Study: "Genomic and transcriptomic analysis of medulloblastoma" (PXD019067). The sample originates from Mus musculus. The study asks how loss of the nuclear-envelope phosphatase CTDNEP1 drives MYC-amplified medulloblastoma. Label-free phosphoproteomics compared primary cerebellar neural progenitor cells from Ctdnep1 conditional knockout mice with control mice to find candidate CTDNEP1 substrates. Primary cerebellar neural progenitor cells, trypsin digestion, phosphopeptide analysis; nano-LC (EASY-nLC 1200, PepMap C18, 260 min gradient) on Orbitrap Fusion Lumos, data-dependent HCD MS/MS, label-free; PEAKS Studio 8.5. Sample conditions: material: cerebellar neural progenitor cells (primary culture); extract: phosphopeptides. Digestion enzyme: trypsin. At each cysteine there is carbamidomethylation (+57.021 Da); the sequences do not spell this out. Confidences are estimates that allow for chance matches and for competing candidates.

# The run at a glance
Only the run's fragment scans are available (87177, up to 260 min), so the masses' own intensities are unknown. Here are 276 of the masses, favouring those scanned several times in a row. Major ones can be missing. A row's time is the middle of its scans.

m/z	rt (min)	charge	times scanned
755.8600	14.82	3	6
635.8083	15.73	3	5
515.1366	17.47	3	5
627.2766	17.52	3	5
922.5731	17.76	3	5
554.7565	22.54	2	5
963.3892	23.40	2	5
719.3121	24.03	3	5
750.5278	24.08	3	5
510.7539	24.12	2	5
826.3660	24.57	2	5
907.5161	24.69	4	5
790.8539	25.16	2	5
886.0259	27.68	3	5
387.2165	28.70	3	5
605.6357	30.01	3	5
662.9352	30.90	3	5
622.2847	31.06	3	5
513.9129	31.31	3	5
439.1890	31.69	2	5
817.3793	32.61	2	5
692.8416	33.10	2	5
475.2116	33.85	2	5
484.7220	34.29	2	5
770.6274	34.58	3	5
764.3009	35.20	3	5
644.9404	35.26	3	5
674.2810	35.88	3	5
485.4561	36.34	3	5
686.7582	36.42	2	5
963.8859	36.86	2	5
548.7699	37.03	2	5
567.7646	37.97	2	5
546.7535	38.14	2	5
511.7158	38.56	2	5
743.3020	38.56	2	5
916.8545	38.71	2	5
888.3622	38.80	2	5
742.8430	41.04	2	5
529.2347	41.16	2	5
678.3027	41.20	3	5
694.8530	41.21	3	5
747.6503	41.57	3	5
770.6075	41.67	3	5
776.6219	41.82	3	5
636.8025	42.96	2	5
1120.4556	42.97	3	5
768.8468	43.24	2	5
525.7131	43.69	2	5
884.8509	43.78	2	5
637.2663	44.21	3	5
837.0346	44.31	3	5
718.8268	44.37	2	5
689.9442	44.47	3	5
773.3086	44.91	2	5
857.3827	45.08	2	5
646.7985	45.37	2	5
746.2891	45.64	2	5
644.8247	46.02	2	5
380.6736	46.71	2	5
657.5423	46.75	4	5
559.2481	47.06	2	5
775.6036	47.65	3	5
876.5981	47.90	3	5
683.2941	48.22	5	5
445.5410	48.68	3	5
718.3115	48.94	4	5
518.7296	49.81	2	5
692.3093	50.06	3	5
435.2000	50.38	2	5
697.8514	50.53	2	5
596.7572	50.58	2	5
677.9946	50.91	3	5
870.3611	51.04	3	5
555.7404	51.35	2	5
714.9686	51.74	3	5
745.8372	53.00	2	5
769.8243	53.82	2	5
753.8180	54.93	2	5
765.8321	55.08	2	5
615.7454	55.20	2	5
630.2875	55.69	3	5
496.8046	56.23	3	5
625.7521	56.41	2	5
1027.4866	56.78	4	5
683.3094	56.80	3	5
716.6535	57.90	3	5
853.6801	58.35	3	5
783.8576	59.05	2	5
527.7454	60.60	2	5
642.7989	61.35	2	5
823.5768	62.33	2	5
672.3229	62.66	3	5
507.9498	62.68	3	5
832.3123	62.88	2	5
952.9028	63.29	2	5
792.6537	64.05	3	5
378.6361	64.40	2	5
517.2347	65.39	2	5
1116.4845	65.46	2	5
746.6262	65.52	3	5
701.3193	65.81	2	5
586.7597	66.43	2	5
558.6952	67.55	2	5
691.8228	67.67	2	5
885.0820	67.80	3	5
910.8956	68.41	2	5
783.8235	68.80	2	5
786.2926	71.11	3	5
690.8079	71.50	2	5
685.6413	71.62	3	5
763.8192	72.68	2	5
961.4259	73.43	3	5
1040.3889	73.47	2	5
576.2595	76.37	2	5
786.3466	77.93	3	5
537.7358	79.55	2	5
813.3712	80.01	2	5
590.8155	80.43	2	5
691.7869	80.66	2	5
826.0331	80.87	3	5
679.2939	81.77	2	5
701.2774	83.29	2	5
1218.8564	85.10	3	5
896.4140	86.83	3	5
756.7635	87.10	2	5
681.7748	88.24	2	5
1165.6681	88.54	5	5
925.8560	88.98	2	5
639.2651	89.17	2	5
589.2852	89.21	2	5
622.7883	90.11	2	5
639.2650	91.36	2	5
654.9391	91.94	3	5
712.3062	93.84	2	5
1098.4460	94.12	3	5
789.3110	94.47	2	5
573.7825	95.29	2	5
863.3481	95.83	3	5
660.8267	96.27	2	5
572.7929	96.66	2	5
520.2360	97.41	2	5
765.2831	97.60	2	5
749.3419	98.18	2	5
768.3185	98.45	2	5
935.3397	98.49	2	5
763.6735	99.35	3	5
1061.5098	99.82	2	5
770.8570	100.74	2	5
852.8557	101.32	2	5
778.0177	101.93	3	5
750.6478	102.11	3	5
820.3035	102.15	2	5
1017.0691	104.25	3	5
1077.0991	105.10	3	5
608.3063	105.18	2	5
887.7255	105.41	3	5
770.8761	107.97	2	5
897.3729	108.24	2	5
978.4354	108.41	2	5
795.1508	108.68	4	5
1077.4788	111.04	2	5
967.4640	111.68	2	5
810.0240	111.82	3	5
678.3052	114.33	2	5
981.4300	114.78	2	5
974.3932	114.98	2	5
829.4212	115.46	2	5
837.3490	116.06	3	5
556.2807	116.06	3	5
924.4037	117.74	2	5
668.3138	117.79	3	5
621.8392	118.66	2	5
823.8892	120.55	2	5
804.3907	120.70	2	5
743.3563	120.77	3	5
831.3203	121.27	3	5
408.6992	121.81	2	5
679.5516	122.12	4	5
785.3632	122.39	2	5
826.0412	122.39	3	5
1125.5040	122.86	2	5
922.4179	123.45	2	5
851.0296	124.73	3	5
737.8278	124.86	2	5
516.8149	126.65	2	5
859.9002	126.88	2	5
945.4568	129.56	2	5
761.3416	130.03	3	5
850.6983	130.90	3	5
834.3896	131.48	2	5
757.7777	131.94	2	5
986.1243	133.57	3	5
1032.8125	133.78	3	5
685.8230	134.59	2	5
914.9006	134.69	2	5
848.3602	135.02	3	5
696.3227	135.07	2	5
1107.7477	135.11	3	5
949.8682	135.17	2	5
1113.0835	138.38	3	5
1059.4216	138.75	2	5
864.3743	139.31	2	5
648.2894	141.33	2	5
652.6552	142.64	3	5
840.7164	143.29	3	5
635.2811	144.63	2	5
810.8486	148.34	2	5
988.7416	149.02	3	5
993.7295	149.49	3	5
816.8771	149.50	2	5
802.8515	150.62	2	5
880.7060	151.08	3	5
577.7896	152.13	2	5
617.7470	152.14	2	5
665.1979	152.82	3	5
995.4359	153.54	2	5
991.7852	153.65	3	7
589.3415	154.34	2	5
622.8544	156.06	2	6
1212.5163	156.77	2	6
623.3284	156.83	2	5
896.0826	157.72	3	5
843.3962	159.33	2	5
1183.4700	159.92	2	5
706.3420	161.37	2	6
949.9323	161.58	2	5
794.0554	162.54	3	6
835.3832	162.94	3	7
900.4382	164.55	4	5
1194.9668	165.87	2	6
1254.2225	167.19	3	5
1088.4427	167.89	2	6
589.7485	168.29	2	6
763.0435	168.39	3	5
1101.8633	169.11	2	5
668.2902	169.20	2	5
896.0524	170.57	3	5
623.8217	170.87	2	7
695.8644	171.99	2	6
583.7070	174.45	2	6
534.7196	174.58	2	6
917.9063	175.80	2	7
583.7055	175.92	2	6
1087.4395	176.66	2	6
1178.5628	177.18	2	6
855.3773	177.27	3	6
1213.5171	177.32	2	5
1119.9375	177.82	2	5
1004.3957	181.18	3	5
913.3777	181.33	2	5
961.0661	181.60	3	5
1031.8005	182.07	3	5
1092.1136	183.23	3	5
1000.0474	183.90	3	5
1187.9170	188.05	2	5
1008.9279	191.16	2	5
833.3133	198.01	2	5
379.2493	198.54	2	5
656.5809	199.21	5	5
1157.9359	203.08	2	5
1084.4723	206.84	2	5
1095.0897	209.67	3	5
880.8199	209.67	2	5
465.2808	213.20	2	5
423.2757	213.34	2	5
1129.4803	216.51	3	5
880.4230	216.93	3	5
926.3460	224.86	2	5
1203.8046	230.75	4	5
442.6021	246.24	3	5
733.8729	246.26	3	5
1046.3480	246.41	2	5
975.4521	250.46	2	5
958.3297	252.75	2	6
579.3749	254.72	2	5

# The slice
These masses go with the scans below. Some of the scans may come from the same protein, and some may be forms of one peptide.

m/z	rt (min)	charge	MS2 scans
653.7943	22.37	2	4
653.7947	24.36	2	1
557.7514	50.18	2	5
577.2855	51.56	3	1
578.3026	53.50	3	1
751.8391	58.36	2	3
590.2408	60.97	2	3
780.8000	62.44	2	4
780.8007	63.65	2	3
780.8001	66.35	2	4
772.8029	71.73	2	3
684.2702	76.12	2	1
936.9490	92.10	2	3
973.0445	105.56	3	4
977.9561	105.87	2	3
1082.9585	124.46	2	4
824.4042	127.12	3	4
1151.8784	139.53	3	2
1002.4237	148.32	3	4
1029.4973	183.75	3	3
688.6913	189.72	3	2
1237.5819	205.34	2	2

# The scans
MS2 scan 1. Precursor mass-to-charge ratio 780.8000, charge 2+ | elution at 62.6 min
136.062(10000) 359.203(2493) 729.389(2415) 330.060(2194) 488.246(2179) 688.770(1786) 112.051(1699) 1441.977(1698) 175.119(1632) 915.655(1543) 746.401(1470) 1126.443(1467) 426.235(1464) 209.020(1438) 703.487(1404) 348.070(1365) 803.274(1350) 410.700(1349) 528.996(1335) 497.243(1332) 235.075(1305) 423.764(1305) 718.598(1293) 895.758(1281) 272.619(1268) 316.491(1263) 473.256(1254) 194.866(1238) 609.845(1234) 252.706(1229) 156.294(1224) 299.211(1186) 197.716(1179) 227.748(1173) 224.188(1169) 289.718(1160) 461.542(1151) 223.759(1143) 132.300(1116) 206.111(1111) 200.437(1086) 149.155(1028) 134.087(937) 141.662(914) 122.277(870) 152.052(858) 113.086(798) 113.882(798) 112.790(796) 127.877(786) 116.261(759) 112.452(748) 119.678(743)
Interpretation: SM(ox)S(ph)ADEDLQEPSR
Certainty: 0.85
Next best: S(ph)M(ox)SADEDLQEPSR, 0.05
These differ only in where the modification sits.
Assignments (first sequence): y(1) at 175.119, b(2) at 235.075, y(3) at 359.203, y(4) at 488.246, y(6) at 729.389

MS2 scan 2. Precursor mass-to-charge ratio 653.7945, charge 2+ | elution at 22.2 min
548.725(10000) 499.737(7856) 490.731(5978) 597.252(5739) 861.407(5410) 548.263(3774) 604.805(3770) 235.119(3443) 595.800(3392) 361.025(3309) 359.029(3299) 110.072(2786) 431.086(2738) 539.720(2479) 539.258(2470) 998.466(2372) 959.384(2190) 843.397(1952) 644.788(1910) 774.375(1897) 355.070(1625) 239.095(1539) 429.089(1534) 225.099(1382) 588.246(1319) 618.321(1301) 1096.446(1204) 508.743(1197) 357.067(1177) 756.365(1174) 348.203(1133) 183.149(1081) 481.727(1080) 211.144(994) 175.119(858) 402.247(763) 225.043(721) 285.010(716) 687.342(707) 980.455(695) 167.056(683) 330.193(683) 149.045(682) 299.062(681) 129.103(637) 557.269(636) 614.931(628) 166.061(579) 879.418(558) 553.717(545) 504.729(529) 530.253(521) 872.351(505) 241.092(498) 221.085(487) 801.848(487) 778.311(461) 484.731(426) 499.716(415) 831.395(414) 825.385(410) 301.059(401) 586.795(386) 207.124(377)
Interpretation: IPHSSS(ph)SENIR
Certainty: 0.80
Next best: IPHSS(ph)SSENIR, 0.15
These differ only in where the modification sits.
Assignments (first sequence): Imm-H at 110.072, y(1) at 175.119, a(2) at 183.149, int(PH-CO) at 207.124, b(2) at 211.144, int(HS) at 225.099, int(PH) at 235.119, b(3)-H2O at 330.193, b(3) at 348.203, y(3) at 402.247, y(9)-H3PO4(2+) at 499.737, y(9)-H2O(2+) at 539.720, y(10)-H3PO4(2+) at 548.263, y(9)(2+) at 548.725, y(10)-H2O(2+) at 588.246, y(10)(2+) at 597.252, precursor-H3PO4(2+) at 604.805, y(5) at 618.321, precursor-H2O(2+) at 644.788, y(6)-H3PO4 at 687.342, y(7)-H3PO4 at 774.375, y(8)-H3PO4 at 861.407, y(7) at 872.351, y(8) at 959.384, y(9)-H3PO4 at 998.466, y(9) at 1096.446

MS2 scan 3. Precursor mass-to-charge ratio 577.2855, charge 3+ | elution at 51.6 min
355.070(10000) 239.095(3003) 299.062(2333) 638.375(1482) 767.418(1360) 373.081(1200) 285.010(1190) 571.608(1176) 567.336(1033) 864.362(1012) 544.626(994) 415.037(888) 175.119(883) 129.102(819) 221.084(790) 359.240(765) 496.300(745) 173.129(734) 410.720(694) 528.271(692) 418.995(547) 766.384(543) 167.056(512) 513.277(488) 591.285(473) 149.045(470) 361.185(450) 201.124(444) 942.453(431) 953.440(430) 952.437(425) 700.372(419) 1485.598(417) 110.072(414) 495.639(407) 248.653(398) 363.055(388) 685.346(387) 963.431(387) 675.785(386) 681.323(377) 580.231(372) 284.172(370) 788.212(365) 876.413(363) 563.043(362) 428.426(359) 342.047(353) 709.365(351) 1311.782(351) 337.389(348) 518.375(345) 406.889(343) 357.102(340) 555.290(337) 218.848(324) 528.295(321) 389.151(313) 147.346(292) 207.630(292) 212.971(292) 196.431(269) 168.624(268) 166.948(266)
Interpretation: TLRDS(ph)PNVEAAHLAR
Certainty: 0.98
Next best: none
Assignments: Imm-H at 110.072, y(1) at 175.119, y(4)(2+) at 248.653, y(5)(2+) at 284.172, y(3) at 359.240, y(4) at 496.300, precursor-H3PO4(3+) at 544.626, b(5)-H3PO4 at 555.290, y(5) at 567.336, precursor-NH3(3+) at 571.608, y(6) at 638.375, y(13)-H3PO4(2+) at 709.365, b(7)-H3PO4 at 766.384, y(7) at 767.418, b(7) at 864.362, b(8) at 963.431

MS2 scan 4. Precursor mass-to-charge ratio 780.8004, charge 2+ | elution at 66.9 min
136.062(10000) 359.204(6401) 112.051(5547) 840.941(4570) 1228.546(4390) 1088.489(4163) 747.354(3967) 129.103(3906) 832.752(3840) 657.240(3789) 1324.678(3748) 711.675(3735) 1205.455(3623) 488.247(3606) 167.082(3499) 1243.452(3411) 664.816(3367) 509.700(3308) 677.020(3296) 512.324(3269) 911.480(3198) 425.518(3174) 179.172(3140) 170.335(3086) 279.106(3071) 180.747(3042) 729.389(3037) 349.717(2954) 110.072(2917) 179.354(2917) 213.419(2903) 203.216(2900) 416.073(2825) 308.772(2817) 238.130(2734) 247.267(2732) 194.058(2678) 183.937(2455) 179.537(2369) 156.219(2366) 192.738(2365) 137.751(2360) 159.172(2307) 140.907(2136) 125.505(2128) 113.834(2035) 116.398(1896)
Interpretation: SM(ox)S(ph)ADEDLQEPSR
Certainty: 0.45
Next best: S(ph)M(ox)SADEDLQEPSR, 0.40
These differ only in where the modification sits.
Assignments (first sequence): y(3) at 359.204, y(4) at 488.247, y(6) at 729.389, y(9) at 1088.489, y(11)-H3PO4 at 1228.546

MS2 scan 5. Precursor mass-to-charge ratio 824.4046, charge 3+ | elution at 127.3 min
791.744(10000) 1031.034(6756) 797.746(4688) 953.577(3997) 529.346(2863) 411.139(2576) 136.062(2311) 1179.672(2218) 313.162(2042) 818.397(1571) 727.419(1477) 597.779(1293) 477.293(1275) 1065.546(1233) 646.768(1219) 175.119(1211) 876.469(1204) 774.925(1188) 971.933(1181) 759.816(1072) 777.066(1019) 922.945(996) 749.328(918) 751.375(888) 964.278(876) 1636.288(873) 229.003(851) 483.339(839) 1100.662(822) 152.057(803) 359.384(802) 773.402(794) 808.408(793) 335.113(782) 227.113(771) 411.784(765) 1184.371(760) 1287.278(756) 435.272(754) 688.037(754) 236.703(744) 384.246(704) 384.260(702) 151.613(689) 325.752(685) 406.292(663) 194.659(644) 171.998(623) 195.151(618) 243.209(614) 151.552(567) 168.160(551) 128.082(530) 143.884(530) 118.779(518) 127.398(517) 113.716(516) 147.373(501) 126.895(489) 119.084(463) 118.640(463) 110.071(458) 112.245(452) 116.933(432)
Interpretation: SRS(ph)PPDRDATEPEPLVDQLIR
Certainty: 0.90
Next best: none
Assignments: y(1) at 175.119, b(2)-NH3 at 227.113, b(3)-H3PO4 at 313.162, y(3)-NH3 at 384.260, b(3) at 411.139, y(8)(2+) at 477.293, y(4) at 529.346, b(11)-H3PO4(2+) at 597.779, b(11)(2+) at 646.768, b(13)(2+) at 759.816, precursor-H3PO4(3+) at 791.744, precursor-H2O(3+) at 818.397, y(15)(2+) at 876.469, b(17)-H3PO4(2+) at 922.945, y(8) at 953.577, b(17)(2+) at 971.933, y(18)(2+) at 1031.034, y(19)-H3PO4(2+) at 1065.546, y(10) at 1179.672

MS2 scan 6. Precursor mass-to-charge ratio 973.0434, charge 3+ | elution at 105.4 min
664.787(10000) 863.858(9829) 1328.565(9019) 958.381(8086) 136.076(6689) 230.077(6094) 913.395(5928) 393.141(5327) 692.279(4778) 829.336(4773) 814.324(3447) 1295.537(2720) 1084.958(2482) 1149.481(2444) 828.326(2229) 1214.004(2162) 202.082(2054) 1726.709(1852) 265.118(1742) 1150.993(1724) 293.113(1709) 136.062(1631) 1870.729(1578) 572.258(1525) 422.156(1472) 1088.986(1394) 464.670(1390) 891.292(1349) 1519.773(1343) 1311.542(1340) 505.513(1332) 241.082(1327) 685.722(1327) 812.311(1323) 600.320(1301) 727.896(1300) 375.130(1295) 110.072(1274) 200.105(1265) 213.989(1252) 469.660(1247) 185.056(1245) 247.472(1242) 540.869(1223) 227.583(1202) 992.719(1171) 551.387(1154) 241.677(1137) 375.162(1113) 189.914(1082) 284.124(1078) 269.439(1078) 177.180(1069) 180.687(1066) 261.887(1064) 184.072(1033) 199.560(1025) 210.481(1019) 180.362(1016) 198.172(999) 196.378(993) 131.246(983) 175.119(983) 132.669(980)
Interpretation: NDYEEDDLVVS(ph)DDPSSVEHCENNR
Certainty: 0.99
Next best: none
Assignments: Imm-H at 110.072, Imm-Y at 136.076, y(1) at 175.119, a(2) at 202.082, b(2) at 230.077, int(YE-CO) at 265.118, int(YE) at 293.113, b(3)-H2O at 375.130, b(3) at 393.141, int(YEE) at 422.156, y(11)(2+) at 664.787, y(5) at 692.279, y(6)-NH3 at 812.311, y(14)-H3PO4(2+) at 814.324, y(6) at 829.336, y(15)-H3PO4(2+) at 863.858, y(16)-H3PO4(2+) at 913.395, y(7) at 958.381, y(19)-H3PO4(2+) at 1084.958, y(20)-H3PO4(2+) at 1149.481, y(21)-H3PO4(2+) at 1214.004, y(22)-H3PO4(2+) at 1295.537, y(11)-NH3 at 1311.542, y(11) at 1328.565, y(15)-H3PO4 at 1726.709

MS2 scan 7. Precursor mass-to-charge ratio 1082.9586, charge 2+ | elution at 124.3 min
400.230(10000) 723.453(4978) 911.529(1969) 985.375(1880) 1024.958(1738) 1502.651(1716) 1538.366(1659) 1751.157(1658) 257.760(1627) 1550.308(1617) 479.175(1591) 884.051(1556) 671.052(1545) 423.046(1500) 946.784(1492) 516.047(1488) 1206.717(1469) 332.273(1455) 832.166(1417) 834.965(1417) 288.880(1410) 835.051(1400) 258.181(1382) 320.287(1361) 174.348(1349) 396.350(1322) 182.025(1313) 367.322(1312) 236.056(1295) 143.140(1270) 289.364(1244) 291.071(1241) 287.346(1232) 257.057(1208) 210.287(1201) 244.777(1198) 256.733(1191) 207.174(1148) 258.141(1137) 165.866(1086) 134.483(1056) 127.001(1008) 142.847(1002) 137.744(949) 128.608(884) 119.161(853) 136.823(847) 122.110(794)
Interpretation: GPAGNDDEESS(ph)DSTPLLPGAR
Certainty: 0.30
Next best: GPAGNDDEES(ph)SDSTPLLPGAR, 0.30; anything else, 0.40
These differ only in where the modification sits.
Assignments (first sequence): y(4) at 400.230, y(7) at 723.453, y(9) at 911.529

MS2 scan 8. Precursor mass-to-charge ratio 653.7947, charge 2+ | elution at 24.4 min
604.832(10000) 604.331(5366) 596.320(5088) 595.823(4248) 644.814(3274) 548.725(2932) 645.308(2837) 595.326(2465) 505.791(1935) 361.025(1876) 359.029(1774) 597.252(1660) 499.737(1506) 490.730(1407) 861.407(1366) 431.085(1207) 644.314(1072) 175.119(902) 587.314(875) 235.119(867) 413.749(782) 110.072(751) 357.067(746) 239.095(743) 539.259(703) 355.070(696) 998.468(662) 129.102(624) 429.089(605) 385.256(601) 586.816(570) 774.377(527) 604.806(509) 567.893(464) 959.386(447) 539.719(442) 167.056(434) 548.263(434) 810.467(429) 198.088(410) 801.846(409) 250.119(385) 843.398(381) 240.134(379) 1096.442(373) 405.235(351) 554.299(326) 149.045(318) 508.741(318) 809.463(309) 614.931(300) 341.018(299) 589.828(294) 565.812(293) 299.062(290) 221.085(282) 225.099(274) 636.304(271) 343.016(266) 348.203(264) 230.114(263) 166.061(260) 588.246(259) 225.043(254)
Interpretation: IPHSS(ph)SSENIR
Certainty: 0.35
Next best: IPHS(ph)SSSENIR, 0.25; IPHSSS(ph)SENIR, 0.20; IPHSSSS(ph)ENIR, 0.15
These differ only in where the modification sits.
Assignments (first sequence): Imm-H at 110.072, y(1) at 175.119, b(3) at 348.203, y(9)-H3PO4(2+) at 499.737, y(9)-H2O(2+) at 539.719, y(10)-H3PO4(2+) at 548.263, y(9)(2+) at 548.725, y(10)-H2O(2+) at 588.246, y(10)(2+) at 597.252, precursor-H3PO4(2+) at 604.806, y(7)-H3PO4 at 774.377, y(8)-H3PO4 at 861.407, y(8) at 959.386, y(9)-H3PO4 at 998.468, y(9) at 1096.442

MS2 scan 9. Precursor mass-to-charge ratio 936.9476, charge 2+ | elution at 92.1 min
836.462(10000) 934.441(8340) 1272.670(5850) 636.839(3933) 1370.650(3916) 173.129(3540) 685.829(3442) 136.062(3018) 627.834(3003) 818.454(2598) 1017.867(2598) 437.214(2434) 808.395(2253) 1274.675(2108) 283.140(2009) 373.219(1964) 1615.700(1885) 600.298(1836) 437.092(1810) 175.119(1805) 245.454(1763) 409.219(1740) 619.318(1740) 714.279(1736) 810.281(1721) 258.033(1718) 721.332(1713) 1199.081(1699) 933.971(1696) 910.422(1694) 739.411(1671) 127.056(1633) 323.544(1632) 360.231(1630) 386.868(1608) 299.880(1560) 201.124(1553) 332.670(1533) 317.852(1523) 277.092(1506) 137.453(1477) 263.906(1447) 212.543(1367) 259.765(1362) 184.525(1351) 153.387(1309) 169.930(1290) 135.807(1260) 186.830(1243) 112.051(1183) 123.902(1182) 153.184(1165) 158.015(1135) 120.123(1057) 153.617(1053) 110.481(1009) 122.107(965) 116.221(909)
Interpretation: SIGSASPGPGQPPLSS(ph)PTR
Certainty: 0.75
Next best: SIGSASPGPGQPPLS(ph)SPTR, 0.10
These differ only in where the modification sits.
Assignments (first sequence): a(2) at 173.129, y(1) at 175.119, b(2) at 201.124, int(PGQ) at 283.140, y(3) at 373.219, int(PGPGQ) at 437.214, b(7) at 600.298, y(13)-H3PO4(2+) at 636.839, y(13)(2+) at 685.829, y(7)-H3PO4 at 739.411, y(8)-H3PO4 at 836.462, y(8) at 934.441, y(13)-H3PO4 at 1272.670, y(13) at 1370.650

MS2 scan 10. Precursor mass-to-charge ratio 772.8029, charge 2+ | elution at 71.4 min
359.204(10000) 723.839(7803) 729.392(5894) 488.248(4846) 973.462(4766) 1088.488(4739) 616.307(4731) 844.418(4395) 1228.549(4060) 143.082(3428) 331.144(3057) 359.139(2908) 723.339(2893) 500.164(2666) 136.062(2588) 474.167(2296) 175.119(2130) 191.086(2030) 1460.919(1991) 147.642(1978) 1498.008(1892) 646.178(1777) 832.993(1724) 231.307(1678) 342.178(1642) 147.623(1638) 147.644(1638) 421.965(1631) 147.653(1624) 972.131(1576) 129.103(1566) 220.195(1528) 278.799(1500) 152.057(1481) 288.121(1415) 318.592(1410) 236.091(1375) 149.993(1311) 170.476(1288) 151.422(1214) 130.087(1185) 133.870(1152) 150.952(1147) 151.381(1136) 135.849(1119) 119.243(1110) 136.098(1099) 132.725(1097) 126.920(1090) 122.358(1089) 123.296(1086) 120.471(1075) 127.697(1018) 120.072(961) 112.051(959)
Relative to scan 1, this peptide measures about 15.99 Da lighter. The peaks in common include scan 1's y(1), y(3), y(4) and y(6).
Interpretation: SMS(ph)ADEDLQEPSR
Certainty: 0.90
Next best: S(ph)MSADEDLQEPSR, 0.05
These differ only in where the modification sits.
Assignments (first sequence): y(1) at 175.119, a(2) at 191.086, y(3)-NH3 at 342.178, b(4)-H3PO4 at 359.139, y(3) at 359.204, b(5)-H3PO4 at 474.167, y(4) at 488.248, y(5) at 616.307, y(6) at 729.392, y(7) at 844.418, y(8) at 973.462, y(9) at 1088.488, y(11)-H3PO4 at 1228.549

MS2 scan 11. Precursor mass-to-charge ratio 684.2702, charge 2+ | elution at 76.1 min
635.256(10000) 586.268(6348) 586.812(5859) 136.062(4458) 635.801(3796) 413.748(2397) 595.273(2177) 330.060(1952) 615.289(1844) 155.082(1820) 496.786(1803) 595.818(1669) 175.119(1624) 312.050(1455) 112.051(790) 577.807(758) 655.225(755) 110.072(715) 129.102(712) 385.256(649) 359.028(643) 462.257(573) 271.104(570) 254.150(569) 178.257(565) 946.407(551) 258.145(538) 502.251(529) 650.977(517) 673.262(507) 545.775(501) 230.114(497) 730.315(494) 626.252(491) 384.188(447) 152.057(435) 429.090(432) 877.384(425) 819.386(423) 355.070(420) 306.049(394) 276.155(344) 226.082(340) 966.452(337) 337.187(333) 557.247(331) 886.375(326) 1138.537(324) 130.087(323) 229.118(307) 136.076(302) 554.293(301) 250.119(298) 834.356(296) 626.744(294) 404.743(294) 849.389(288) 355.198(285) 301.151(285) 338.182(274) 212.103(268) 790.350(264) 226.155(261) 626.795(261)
Interpretation: VGSGT(ph)NVCELHD
Certainty: 0.80
Next best: VGS(ph)GTNVCELHD, 0.10
These differ only in where the modification sits.
Assignments (first sequence): Imm-H at 110.072, a(2) at 129.102, y(2) at 271.104, b(4) at 301.151, y(3) at 384.188, y(5) at 673.262, y(7) at 886.375

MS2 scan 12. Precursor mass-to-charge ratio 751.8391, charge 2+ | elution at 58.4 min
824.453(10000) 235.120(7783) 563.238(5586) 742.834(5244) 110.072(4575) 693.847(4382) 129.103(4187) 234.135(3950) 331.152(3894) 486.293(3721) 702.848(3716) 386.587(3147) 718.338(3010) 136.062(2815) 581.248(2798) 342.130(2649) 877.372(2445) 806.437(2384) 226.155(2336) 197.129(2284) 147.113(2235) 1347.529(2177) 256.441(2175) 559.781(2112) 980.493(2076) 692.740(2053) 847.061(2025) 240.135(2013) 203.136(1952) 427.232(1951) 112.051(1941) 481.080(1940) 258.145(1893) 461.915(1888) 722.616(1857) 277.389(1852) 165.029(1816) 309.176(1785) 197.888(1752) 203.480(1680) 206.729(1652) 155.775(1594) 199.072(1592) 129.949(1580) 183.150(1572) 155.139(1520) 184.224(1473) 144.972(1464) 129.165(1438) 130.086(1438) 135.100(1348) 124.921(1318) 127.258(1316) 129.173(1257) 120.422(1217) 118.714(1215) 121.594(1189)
Interpretation: HPNYS(ph)PPGSPIEK
Certainty: 0.90
Next best: none
Assignments: Imm-H at 110.072, y(1)-H2O at 129.103, y(1)-NH3 at 130.086, y(1) at 147.113, b(2) at 235.120, y(2)-H2O at 258.145, b(3)-H2O at 331.152, y(4) at 486.293, b(5)-H3PO4 at 581.248, precursor-H3PO4(2+) at 702.848, precursor-H2O(2+) at 742.834, y(8)-H2O at 806.437, y(8) at 824.453

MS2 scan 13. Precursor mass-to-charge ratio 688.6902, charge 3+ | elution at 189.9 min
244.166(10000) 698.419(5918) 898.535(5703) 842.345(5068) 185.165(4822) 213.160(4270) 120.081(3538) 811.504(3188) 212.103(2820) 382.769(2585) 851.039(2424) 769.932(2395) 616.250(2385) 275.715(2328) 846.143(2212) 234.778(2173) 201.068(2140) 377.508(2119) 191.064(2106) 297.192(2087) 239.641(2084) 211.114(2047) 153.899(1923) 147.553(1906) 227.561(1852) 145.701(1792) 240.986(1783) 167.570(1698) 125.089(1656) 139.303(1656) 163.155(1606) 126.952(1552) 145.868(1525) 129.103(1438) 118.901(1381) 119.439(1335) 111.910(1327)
Interpretation: HS(ph)PTLPEPGGLSLELPLAR
Certainty: 0.85
Next best: HSPT(ph)LPEPGGLSLELPLAR, 0.05
These differ only in where the modification sits.
Assignments (first sequence): int(PGG) at 212.103, b(5) at 616.250, y(6) at 698.419, y(7) at 811.504, b(7) at 842.345, y(8) at 898.535

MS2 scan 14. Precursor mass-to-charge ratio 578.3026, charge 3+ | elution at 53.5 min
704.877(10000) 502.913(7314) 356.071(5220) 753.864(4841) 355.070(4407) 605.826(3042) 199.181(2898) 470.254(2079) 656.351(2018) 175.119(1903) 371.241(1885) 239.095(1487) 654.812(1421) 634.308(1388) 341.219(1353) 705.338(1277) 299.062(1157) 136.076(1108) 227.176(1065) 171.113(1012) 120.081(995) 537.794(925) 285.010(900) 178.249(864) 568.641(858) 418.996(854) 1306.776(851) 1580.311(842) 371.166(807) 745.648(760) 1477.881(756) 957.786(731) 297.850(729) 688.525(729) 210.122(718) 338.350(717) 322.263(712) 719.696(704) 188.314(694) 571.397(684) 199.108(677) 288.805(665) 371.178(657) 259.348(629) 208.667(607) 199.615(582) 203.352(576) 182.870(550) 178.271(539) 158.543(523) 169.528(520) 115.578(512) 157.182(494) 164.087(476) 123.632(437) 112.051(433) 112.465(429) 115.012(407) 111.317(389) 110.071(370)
Interpretation: LLPTGPPHREPS(ph)PVR
Certainty: 0.90
Next best: none
Assignments: Imm-H at 110.071, y(1) at 175.119, a(2) at 199.181, b(2) at 227.176, y(3) at 371.241, y(13)(3+) at 502.913, y(11)-H3PO4(2+) at 605.826, y(11)(2+) at 654.812, y(12)-H3PO4(2+) at 656.351, y(13)-H3PO4(2+) at 704.877, y(12)(2+) at 705.338, y(13)(2+) at 753.864

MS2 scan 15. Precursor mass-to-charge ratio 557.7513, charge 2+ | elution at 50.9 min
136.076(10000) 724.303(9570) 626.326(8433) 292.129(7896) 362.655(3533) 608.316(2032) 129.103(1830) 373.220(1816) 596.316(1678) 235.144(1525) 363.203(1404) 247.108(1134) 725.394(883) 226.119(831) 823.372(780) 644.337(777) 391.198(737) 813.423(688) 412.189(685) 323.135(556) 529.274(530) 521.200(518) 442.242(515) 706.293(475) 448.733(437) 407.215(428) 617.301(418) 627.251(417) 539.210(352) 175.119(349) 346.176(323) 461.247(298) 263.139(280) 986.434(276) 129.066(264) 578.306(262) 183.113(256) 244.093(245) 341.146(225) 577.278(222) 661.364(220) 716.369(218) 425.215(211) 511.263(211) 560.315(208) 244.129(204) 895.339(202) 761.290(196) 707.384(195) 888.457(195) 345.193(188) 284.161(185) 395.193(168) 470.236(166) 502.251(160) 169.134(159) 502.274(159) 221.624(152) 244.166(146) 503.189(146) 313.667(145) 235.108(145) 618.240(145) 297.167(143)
Interpretation: GAYVPSS(ph)PTR
Certainty: 0.98
Next best: none
Assignments: b(2) at 129.066, Imm-Y at 136.076, y(1) at 175.119, int(AY) at 235.108, int(YV-CO) at 235.144, int(YV) at 263.139, int(VPS) at 284.161, b(3) at 292.129, y(6)-H3PO4(2+) at 313.667, y(6)(2+) at 362.655, y(7)-H3PO4(2+) at 363.203, y(3) at 373.220, b(4) at 391.198, y(7)(2+) at 412.189, y(4)-H3PO4 at 442.242, b(5)-H2O at 470.236, y(5)-H3PO4 at 529.274, y(6)-H3PO4 at 626.326, y(5) at 627.251, y(6)-H2O at 706.293, y(6) at 724.303, y(7)-H3PO4 at 725.394, y(7) at 823.372, y(8)-H3PO4 at 888.457, y(8) at 986.434
Likely also present: ISTPVDVNNR (2+), giving y(4) at 502.274, y(5) at 617.301, y(6) at 716.369, y(7) at 813.423

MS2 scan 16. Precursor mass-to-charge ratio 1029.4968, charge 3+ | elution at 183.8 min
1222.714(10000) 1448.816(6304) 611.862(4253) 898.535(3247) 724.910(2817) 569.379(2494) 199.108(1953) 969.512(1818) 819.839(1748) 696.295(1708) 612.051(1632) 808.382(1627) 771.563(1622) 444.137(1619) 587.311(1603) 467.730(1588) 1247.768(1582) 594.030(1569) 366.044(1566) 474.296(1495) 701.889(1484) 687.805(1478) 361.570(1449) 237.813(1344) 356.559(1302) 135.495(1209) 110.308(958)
Interpretation: S(ph)SGGGAATTPRHS(ph)PTLPEPGGLSLELPLAR
Certainty: 0.15
Next best: SS(ph)GGGAATTPRHS(ph)PTLPEPGGLSLELPLAR, 0.10; SSGGGAATT(ph)PRHS(ph)PTLPEPGGLSLELPLAR, 0.10; anything else, 0.65
These differ only in where the modification sits.
Assignments (first sequence): int(TP) at 199.108, y(5) at 569.379, y(12)(2+) at 611.862, y(14)(2+) at 724.910, b(16)(2+) at 819.839, y(8) at 898.535, y(12) at 1222.714, y(14) at 1448.816

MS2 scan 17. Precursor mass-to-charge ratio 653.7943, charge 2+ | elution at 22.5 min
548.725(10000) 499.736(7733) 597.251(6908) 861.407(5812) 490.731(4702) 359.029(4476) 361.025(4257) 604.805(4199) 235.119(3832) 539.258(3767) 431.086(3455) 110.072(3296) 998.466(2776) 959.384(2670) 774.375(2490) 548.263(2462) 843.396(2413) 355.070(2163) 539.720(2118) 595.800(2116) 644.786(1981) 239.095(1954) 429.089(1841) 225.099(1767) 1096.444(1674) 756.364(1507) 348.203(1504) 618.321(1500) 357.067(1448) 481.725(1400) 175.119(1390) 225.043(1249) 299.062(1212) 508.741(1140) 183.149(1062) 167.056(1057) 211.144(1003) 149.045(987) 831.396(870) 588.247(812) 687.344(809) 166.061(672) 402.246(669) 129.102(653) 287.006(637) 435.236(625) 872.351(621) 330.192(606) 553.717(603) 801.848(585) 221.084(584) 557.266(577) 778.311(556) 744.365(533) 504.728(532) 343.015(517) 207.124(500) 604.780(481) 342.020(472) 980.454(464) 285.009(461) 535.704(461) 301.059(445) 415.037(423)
Interpretation: IPHSSS(ph)SENIR
Certainty: 0.75
Next best: IPHSS(ph)SSENIR, 0.20
These differ only in where the modification sits.
Assignments (first sequence): Imm-H at 110.072, y(1) at 175.119, a(2) at 183.149, int(PH-CO) at 207.124, b(2) at 211.144, int(HS) at 225.099, int(PH) at 235.119, b(3)-H2O at 330.192, b(3) at 348.203, y(3) at 402.246, b(4) at 435.236, y(9)-H3PO4(2+) at 499.736, y(9)-H2O(2+) at 539.720, y(10)-H3PO4(2+) at 548.263, y(9)(2+) at 548.725, y(10)-H2O(2+) at 588.247, y(10)(2+) at 597.251, precursor-H3PO4(2+) at 604.805, y(5) at 618.321, precursor-H2O(2+) at 644.786, y(6)-H3PO4 at 687.344, y(7)-H3PO4 at 774.375, y(8)-H3PO4 at 861.407, y(7) at 872.351, y(8) at 959.384, y(9)-H3PO4 at 998.466, y(9) at 1096.444

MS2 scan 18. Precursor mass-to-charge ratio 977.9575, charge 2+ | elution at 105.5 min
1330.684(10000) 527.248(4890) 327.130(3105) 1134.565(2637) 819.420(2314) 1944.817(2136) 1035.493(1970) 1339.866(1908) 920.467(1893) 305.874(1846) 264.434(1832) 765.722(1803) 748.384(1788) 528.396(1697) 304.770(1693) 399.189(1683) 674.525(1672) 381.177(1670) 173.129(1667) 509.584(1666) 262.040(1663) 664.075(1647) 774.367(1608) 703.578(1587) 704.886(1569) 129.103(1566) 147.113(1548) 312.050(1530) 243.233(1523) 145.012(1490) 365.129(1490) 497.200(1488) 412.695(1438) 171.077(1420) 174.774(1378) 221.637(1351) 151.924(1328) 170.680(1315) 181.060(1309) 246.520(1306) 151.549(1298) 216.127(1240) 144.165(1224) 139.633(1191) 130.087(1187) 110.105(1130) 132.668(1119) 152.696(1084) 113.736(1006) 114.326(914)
Interpretation: S(ph)LSEQPVVDTATATEQAK
Certainty: 0.55
Next best: SLS(ph)EQPVVDTATATEQAK, 0.30
These differ only in where the modification sits.
Assignments (first sequence): y(1)-H2O at 129.103, y(1)-NH3 at 130.087, y(1) at 147.113, b(4)-H3PO4 at 399.189, b(5)-H3PO4 at 527.248, y(7) at 748.384, y(8) at 819.420, y(9) at 920.467, y(10) at 1035.493, y(11) at 1134.565, y(13) at 1330.684

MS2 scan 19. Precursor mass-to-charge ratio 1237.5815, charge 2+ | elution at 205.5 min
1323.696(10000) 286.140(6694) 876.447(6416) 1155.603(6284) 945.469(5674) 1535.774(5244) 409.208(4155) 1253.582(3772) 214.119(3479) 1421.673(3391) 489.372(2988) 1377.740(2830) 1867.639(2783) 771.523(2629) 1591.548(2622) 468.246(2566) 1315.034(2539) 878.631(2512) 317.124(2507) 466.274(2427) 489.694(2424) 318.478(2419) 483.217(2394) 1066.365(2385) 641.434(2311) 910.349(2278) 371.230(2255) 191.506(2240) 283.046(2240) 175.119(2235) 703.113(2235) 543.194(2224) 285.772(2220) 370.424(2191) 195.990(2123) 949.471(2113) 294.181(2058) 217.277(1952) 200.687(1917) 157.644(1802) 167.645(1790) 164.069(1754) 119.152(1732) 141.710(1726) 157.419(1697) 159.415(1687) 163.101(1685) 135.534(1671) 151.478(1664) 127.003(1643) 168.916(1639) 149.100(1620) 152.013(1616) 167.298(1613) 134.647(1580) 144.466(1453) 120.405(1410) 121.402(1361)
Interpretation: GDLLVNDNPDPAPLS(ph)PELQDFK
Certainty: 0.90
Next best: none
Assignments: b(3) at 286.140, y(2) at 294.181, y(3) at 409.208, int(PELQ) at 468.246, y(7) at 876.447, y(8)-H3PO4 at 945.469, y(10)-H3PO4 at 1155.603, y(10) at 1253.582, y(12)-H3PO4 at 1323.696, y(12) at 1421.673, y(14)-H3PO4 at 1535.774

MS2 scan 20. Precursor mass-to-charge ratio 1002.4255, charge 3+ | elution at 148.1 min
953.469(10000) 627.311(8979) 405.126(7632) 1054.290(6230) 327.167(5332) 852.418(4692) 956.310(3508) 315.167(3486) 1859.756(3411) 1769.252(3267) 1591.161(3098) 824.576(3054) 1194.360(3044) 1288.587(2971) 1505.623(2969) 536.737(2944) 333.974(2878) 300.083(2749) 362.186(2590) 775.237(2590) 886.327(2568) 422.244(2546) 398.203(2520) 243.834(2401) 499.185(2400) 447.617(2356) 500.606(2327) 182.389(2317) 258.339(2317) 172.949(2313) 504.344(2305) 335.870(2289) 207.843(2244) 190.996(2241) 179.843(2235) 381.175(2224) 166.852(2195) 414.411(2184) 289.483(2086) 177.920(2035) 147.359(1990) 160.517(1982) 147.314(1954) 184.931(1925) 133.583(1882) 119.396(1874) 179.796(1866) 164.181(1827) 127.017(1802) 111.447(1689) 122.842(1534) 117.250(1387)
Interpretation: KADNPTPQTPGTSSLSQLGAYGDSEDS(ph)DS
Certainty: 0.45
Next best: KADNPTPQTPGTSSLSQLGAYGDS(ph)EDSDS, 0.10; anything else, 0.45
These differ only in where the modification sits.
Assignments (first sequence): b(3) at 315.167, int(TPQ) at 327.167, y(4)-H3PO4 at 405.126, b(6) at 627.311, b(8) at 852.418, b(9) at 953.469, y(9)-H3PO4 at 956.310, y(9) at 1054.290

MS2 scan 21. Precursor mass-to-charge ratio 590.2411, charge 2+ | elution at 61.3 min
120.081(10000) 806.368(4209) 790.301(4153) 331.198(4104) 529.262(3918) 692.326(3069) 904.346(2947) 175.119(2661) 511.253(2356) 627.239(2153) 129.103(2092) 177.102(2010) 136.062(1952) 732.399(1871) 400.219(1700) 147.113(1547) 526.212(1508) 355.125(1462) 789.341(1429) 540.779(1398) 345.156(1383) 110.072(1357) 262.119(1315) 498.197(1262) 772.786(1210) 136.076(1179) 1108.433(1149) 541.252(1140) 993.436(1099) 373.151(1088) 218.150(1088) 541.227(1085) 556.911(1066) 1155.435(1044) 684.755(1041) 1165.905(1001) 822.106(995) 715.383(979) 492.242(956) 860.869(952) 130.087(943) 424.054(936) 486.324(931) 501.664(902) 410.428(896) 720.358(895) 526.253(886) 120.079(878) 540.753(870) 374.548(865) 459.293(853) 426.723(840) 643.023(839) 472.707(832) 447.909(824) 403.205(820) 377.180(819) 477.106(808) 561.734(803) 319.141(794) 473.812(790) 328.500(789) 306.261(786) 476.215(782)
Interpretation: AGFNYES(ph)PSK
Certainty: 0.98
Next best: none
Assignments: Imm-F at 120.081, y(1)-H2O at 129.103, y(1)-NH3 at 130.087, Imm-Y at 136.076, y(1) at 147.113, int(FN) at 262.119, int(GFN) at 319.141, y(3) at 331.198, b(4)-NH3 at 373.151, y(4)-H3PO4 at 400.219, y(4) at 498.197, y(8)(2+) at 526.212, y(5)-H3PO4 at 529.262, precursor-H3PO4(2+) at 541.252, y(5) at 627.239, y(6)-H3PO4 at 692.326, y(6) at 790.301, y(7)-H3PO4 at 806.368, y(7) at 904.346, y(9) at 1108.433

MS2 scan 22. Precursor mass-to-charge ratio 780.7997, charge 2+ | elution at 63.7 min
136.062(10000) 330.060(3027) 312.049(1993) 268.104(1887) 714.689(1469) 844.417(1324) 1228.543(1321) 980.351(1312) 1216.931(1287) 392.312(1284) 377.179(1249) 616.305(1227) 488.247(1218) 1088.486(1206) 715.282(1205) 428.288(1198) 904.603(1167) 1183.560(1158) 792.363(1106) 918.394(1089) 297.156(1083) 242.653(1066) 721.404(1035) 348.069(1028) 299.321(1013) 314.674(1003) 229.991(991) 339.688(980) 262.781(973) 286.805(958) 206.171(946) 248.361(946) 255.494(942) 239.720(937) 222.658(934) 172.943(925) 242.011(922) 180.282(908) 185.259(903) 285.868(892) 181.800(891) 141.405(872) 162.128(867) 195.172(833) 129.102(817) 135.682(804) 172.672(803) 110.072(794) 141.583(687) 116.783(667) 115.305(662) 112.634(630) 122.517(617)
Relative to scan 10, this peptide measures about 15.99 Da heavier. Shared peaks include that scan's y(4), y(5), y(7) and y(9).
Interpretation: SM(ox)S(ph)ADEDLQEPSR
Certainty: 0.55
Next best: S(ph)M(ox)SADEDLQEPSR, 0.30
These differ only in where the modification sits.
Assignments (first sequence): y(4) at 488.247, y(5) at 616.305, y(7) at 844.417, y(9) at 1088.486, y(11)-H3PO4 at 1228.543

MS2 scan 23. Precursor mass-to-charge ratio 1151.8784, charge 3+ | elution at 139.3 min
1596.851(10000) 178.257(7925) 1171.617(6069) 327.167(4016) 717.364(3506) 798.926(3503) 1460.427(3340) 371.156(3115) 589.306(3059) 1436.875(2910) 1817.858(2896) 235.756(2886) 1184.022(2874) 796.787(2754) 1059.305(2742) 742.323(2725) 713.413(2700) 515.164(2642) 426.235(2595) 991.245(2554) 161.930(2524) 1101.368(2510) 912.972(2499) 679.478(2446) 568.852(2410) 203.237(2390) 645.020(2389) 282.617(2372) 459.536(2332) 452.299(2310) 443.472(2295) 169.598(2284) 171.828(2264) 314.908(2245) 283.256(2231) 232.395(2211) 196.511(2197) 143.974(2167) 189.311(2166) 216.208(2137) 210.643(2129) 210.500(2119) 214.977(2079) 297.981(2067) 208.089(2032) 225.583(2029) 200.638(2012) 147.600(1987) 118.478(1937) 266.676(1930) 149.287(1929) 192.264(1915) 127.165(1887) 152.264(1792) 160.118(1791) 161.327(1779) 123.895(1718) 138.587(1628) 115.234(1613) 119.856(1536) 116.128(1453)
Interpretation: ASETVSEAS(ph)PSSTASQTGVPTQVVQQVQGTQQR
Certainty: 0.25
Next best: AS(ph)ETVSEASPSSTASQTGVPTQVVQQVQGTQQR, 0.10; ASETVS(ph)EASPSSTASQTGVPTQVVQQVQGTQQR, 0.10; ASET(ph)VSEASPSSTASQTGVPTQVVQQVQGTQQR, 0.10; anything else, 0.45
These differ only in where the modification sits.
Assignments (first sequence): b(4)-H2O at 371.156, y(5) at 589.306, y(6) at 717.364, y(14)(2+) at 798.926, y(10) at 1171.617, y(14) at 1596.851

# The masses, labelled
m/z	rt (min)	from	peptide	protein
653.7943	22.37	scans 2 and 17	IPHSSS(ph)SENIR (site uncertain)	Ssh2
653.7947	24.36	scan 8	IPHSS(ph)SSENIR (site uncertain)	Ssh2
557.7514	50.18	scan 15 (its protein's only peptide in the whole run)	GAYVPSS(ph)PTR	Wipi2 (rests on one peptide)
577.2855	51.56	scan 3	TLRDS(ph)PNVEAAHLAR	Trps1
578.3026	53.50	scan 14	LLPTGPPHREPS(ph)PVR	Zdhhc5
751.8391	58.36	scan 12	HPNYS(ph)PPGSPIEK	Trps1
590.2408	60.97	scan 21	AGFNYES(ph)PSK	Trps1
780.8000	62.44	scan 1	SM(ox)S(ph)ADEDLQEPSR (site uncertain)	Nelfe
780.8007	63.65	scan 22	SM(ox)S(ph)ADEDLQEPSR (site uncertain)	Nelfe
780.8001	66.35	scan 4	SM(ox)S(ph)ADEDLQEPSR (site uncertain)	Nelfe
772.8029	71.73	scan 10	SMS(ph)ADEDLQEPSR (site uncertain)	Nelfe
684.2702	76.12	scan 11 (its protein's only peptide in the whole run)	VGSGT(ph)NVCELHD (site uncertain)	Iftap (rests on one peptide)
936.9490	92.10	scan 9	SIGSASPGPGQPPLSS(ph)PTR (site uncertain)	Zdhhc5
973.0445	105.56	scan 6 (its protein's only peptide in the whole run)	NDYEEDDLVVS(ph)DDPSSVEHCENNR	Tgs1 (rests on one peptide)
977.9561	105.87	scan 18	S(ph)LSEQPVVDTATATEQAK (site uncertain)	Nelfe
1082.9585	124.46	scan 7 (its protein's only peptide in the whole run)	GPAGNDDEESS(ph)DSTPLLPGAR (only a guess)	Slc17a5, if the peptide is right (rests on one peptide)
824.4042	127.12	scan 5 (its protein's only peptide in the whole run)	SRS(ph)PPDRDATEPEPLVDQLIR	Fbxw8 (rests on one peptide)
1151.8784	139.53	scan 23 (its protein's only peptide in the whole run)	ASETVSEAS(ph)PSSTASQTGVPTQVVQQVQGTQQR (only a guess)	Rfx1, if the peptide is right (rests on one peptide)
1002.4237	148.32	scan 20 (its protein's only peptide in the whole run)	KADNPTPQTPGTSSLSQLGAYGDSEDS(ph)DS (only a guess)	Yju2, if the peptide is right (rests on one peptide)
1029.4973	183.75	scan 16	S(ph)SGGGAATTPRHS(ph)PTLPEPGGLSLELPLAR (only a guess)	Mex3d, if the peptide is right
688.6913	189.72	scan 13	HS(ph)PTLPEPGGLSLELPLAR (site uncertain)	Mex3d
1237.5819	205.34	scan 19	GDLLVNDNPDPAPLS(ph)PELQDFK	Trps1

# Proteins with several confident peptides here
- Scans 1, 4, 10, 18 and 22: 2 peptides of Negative elongation factor E (Nelfe, P19426). These scans cover residues 49-66 and 113-125 of its 375 residues.
- Scans 3, 12, 19 and 21: 4 peptides of Zinc finger transcription factor Trps1 (Trps1, Q925H1). These scans cover residues 84-93, 202-223, 826-840 and 1077-1089 of its 1281 residues.
- Scans 9 and 14: 2 peptides of Palmitoyltransferase ZDHHC5 (Zdhhc5, Q8VDZ4). These scans cover residues 518-532 and 679-697 of its 715 residues.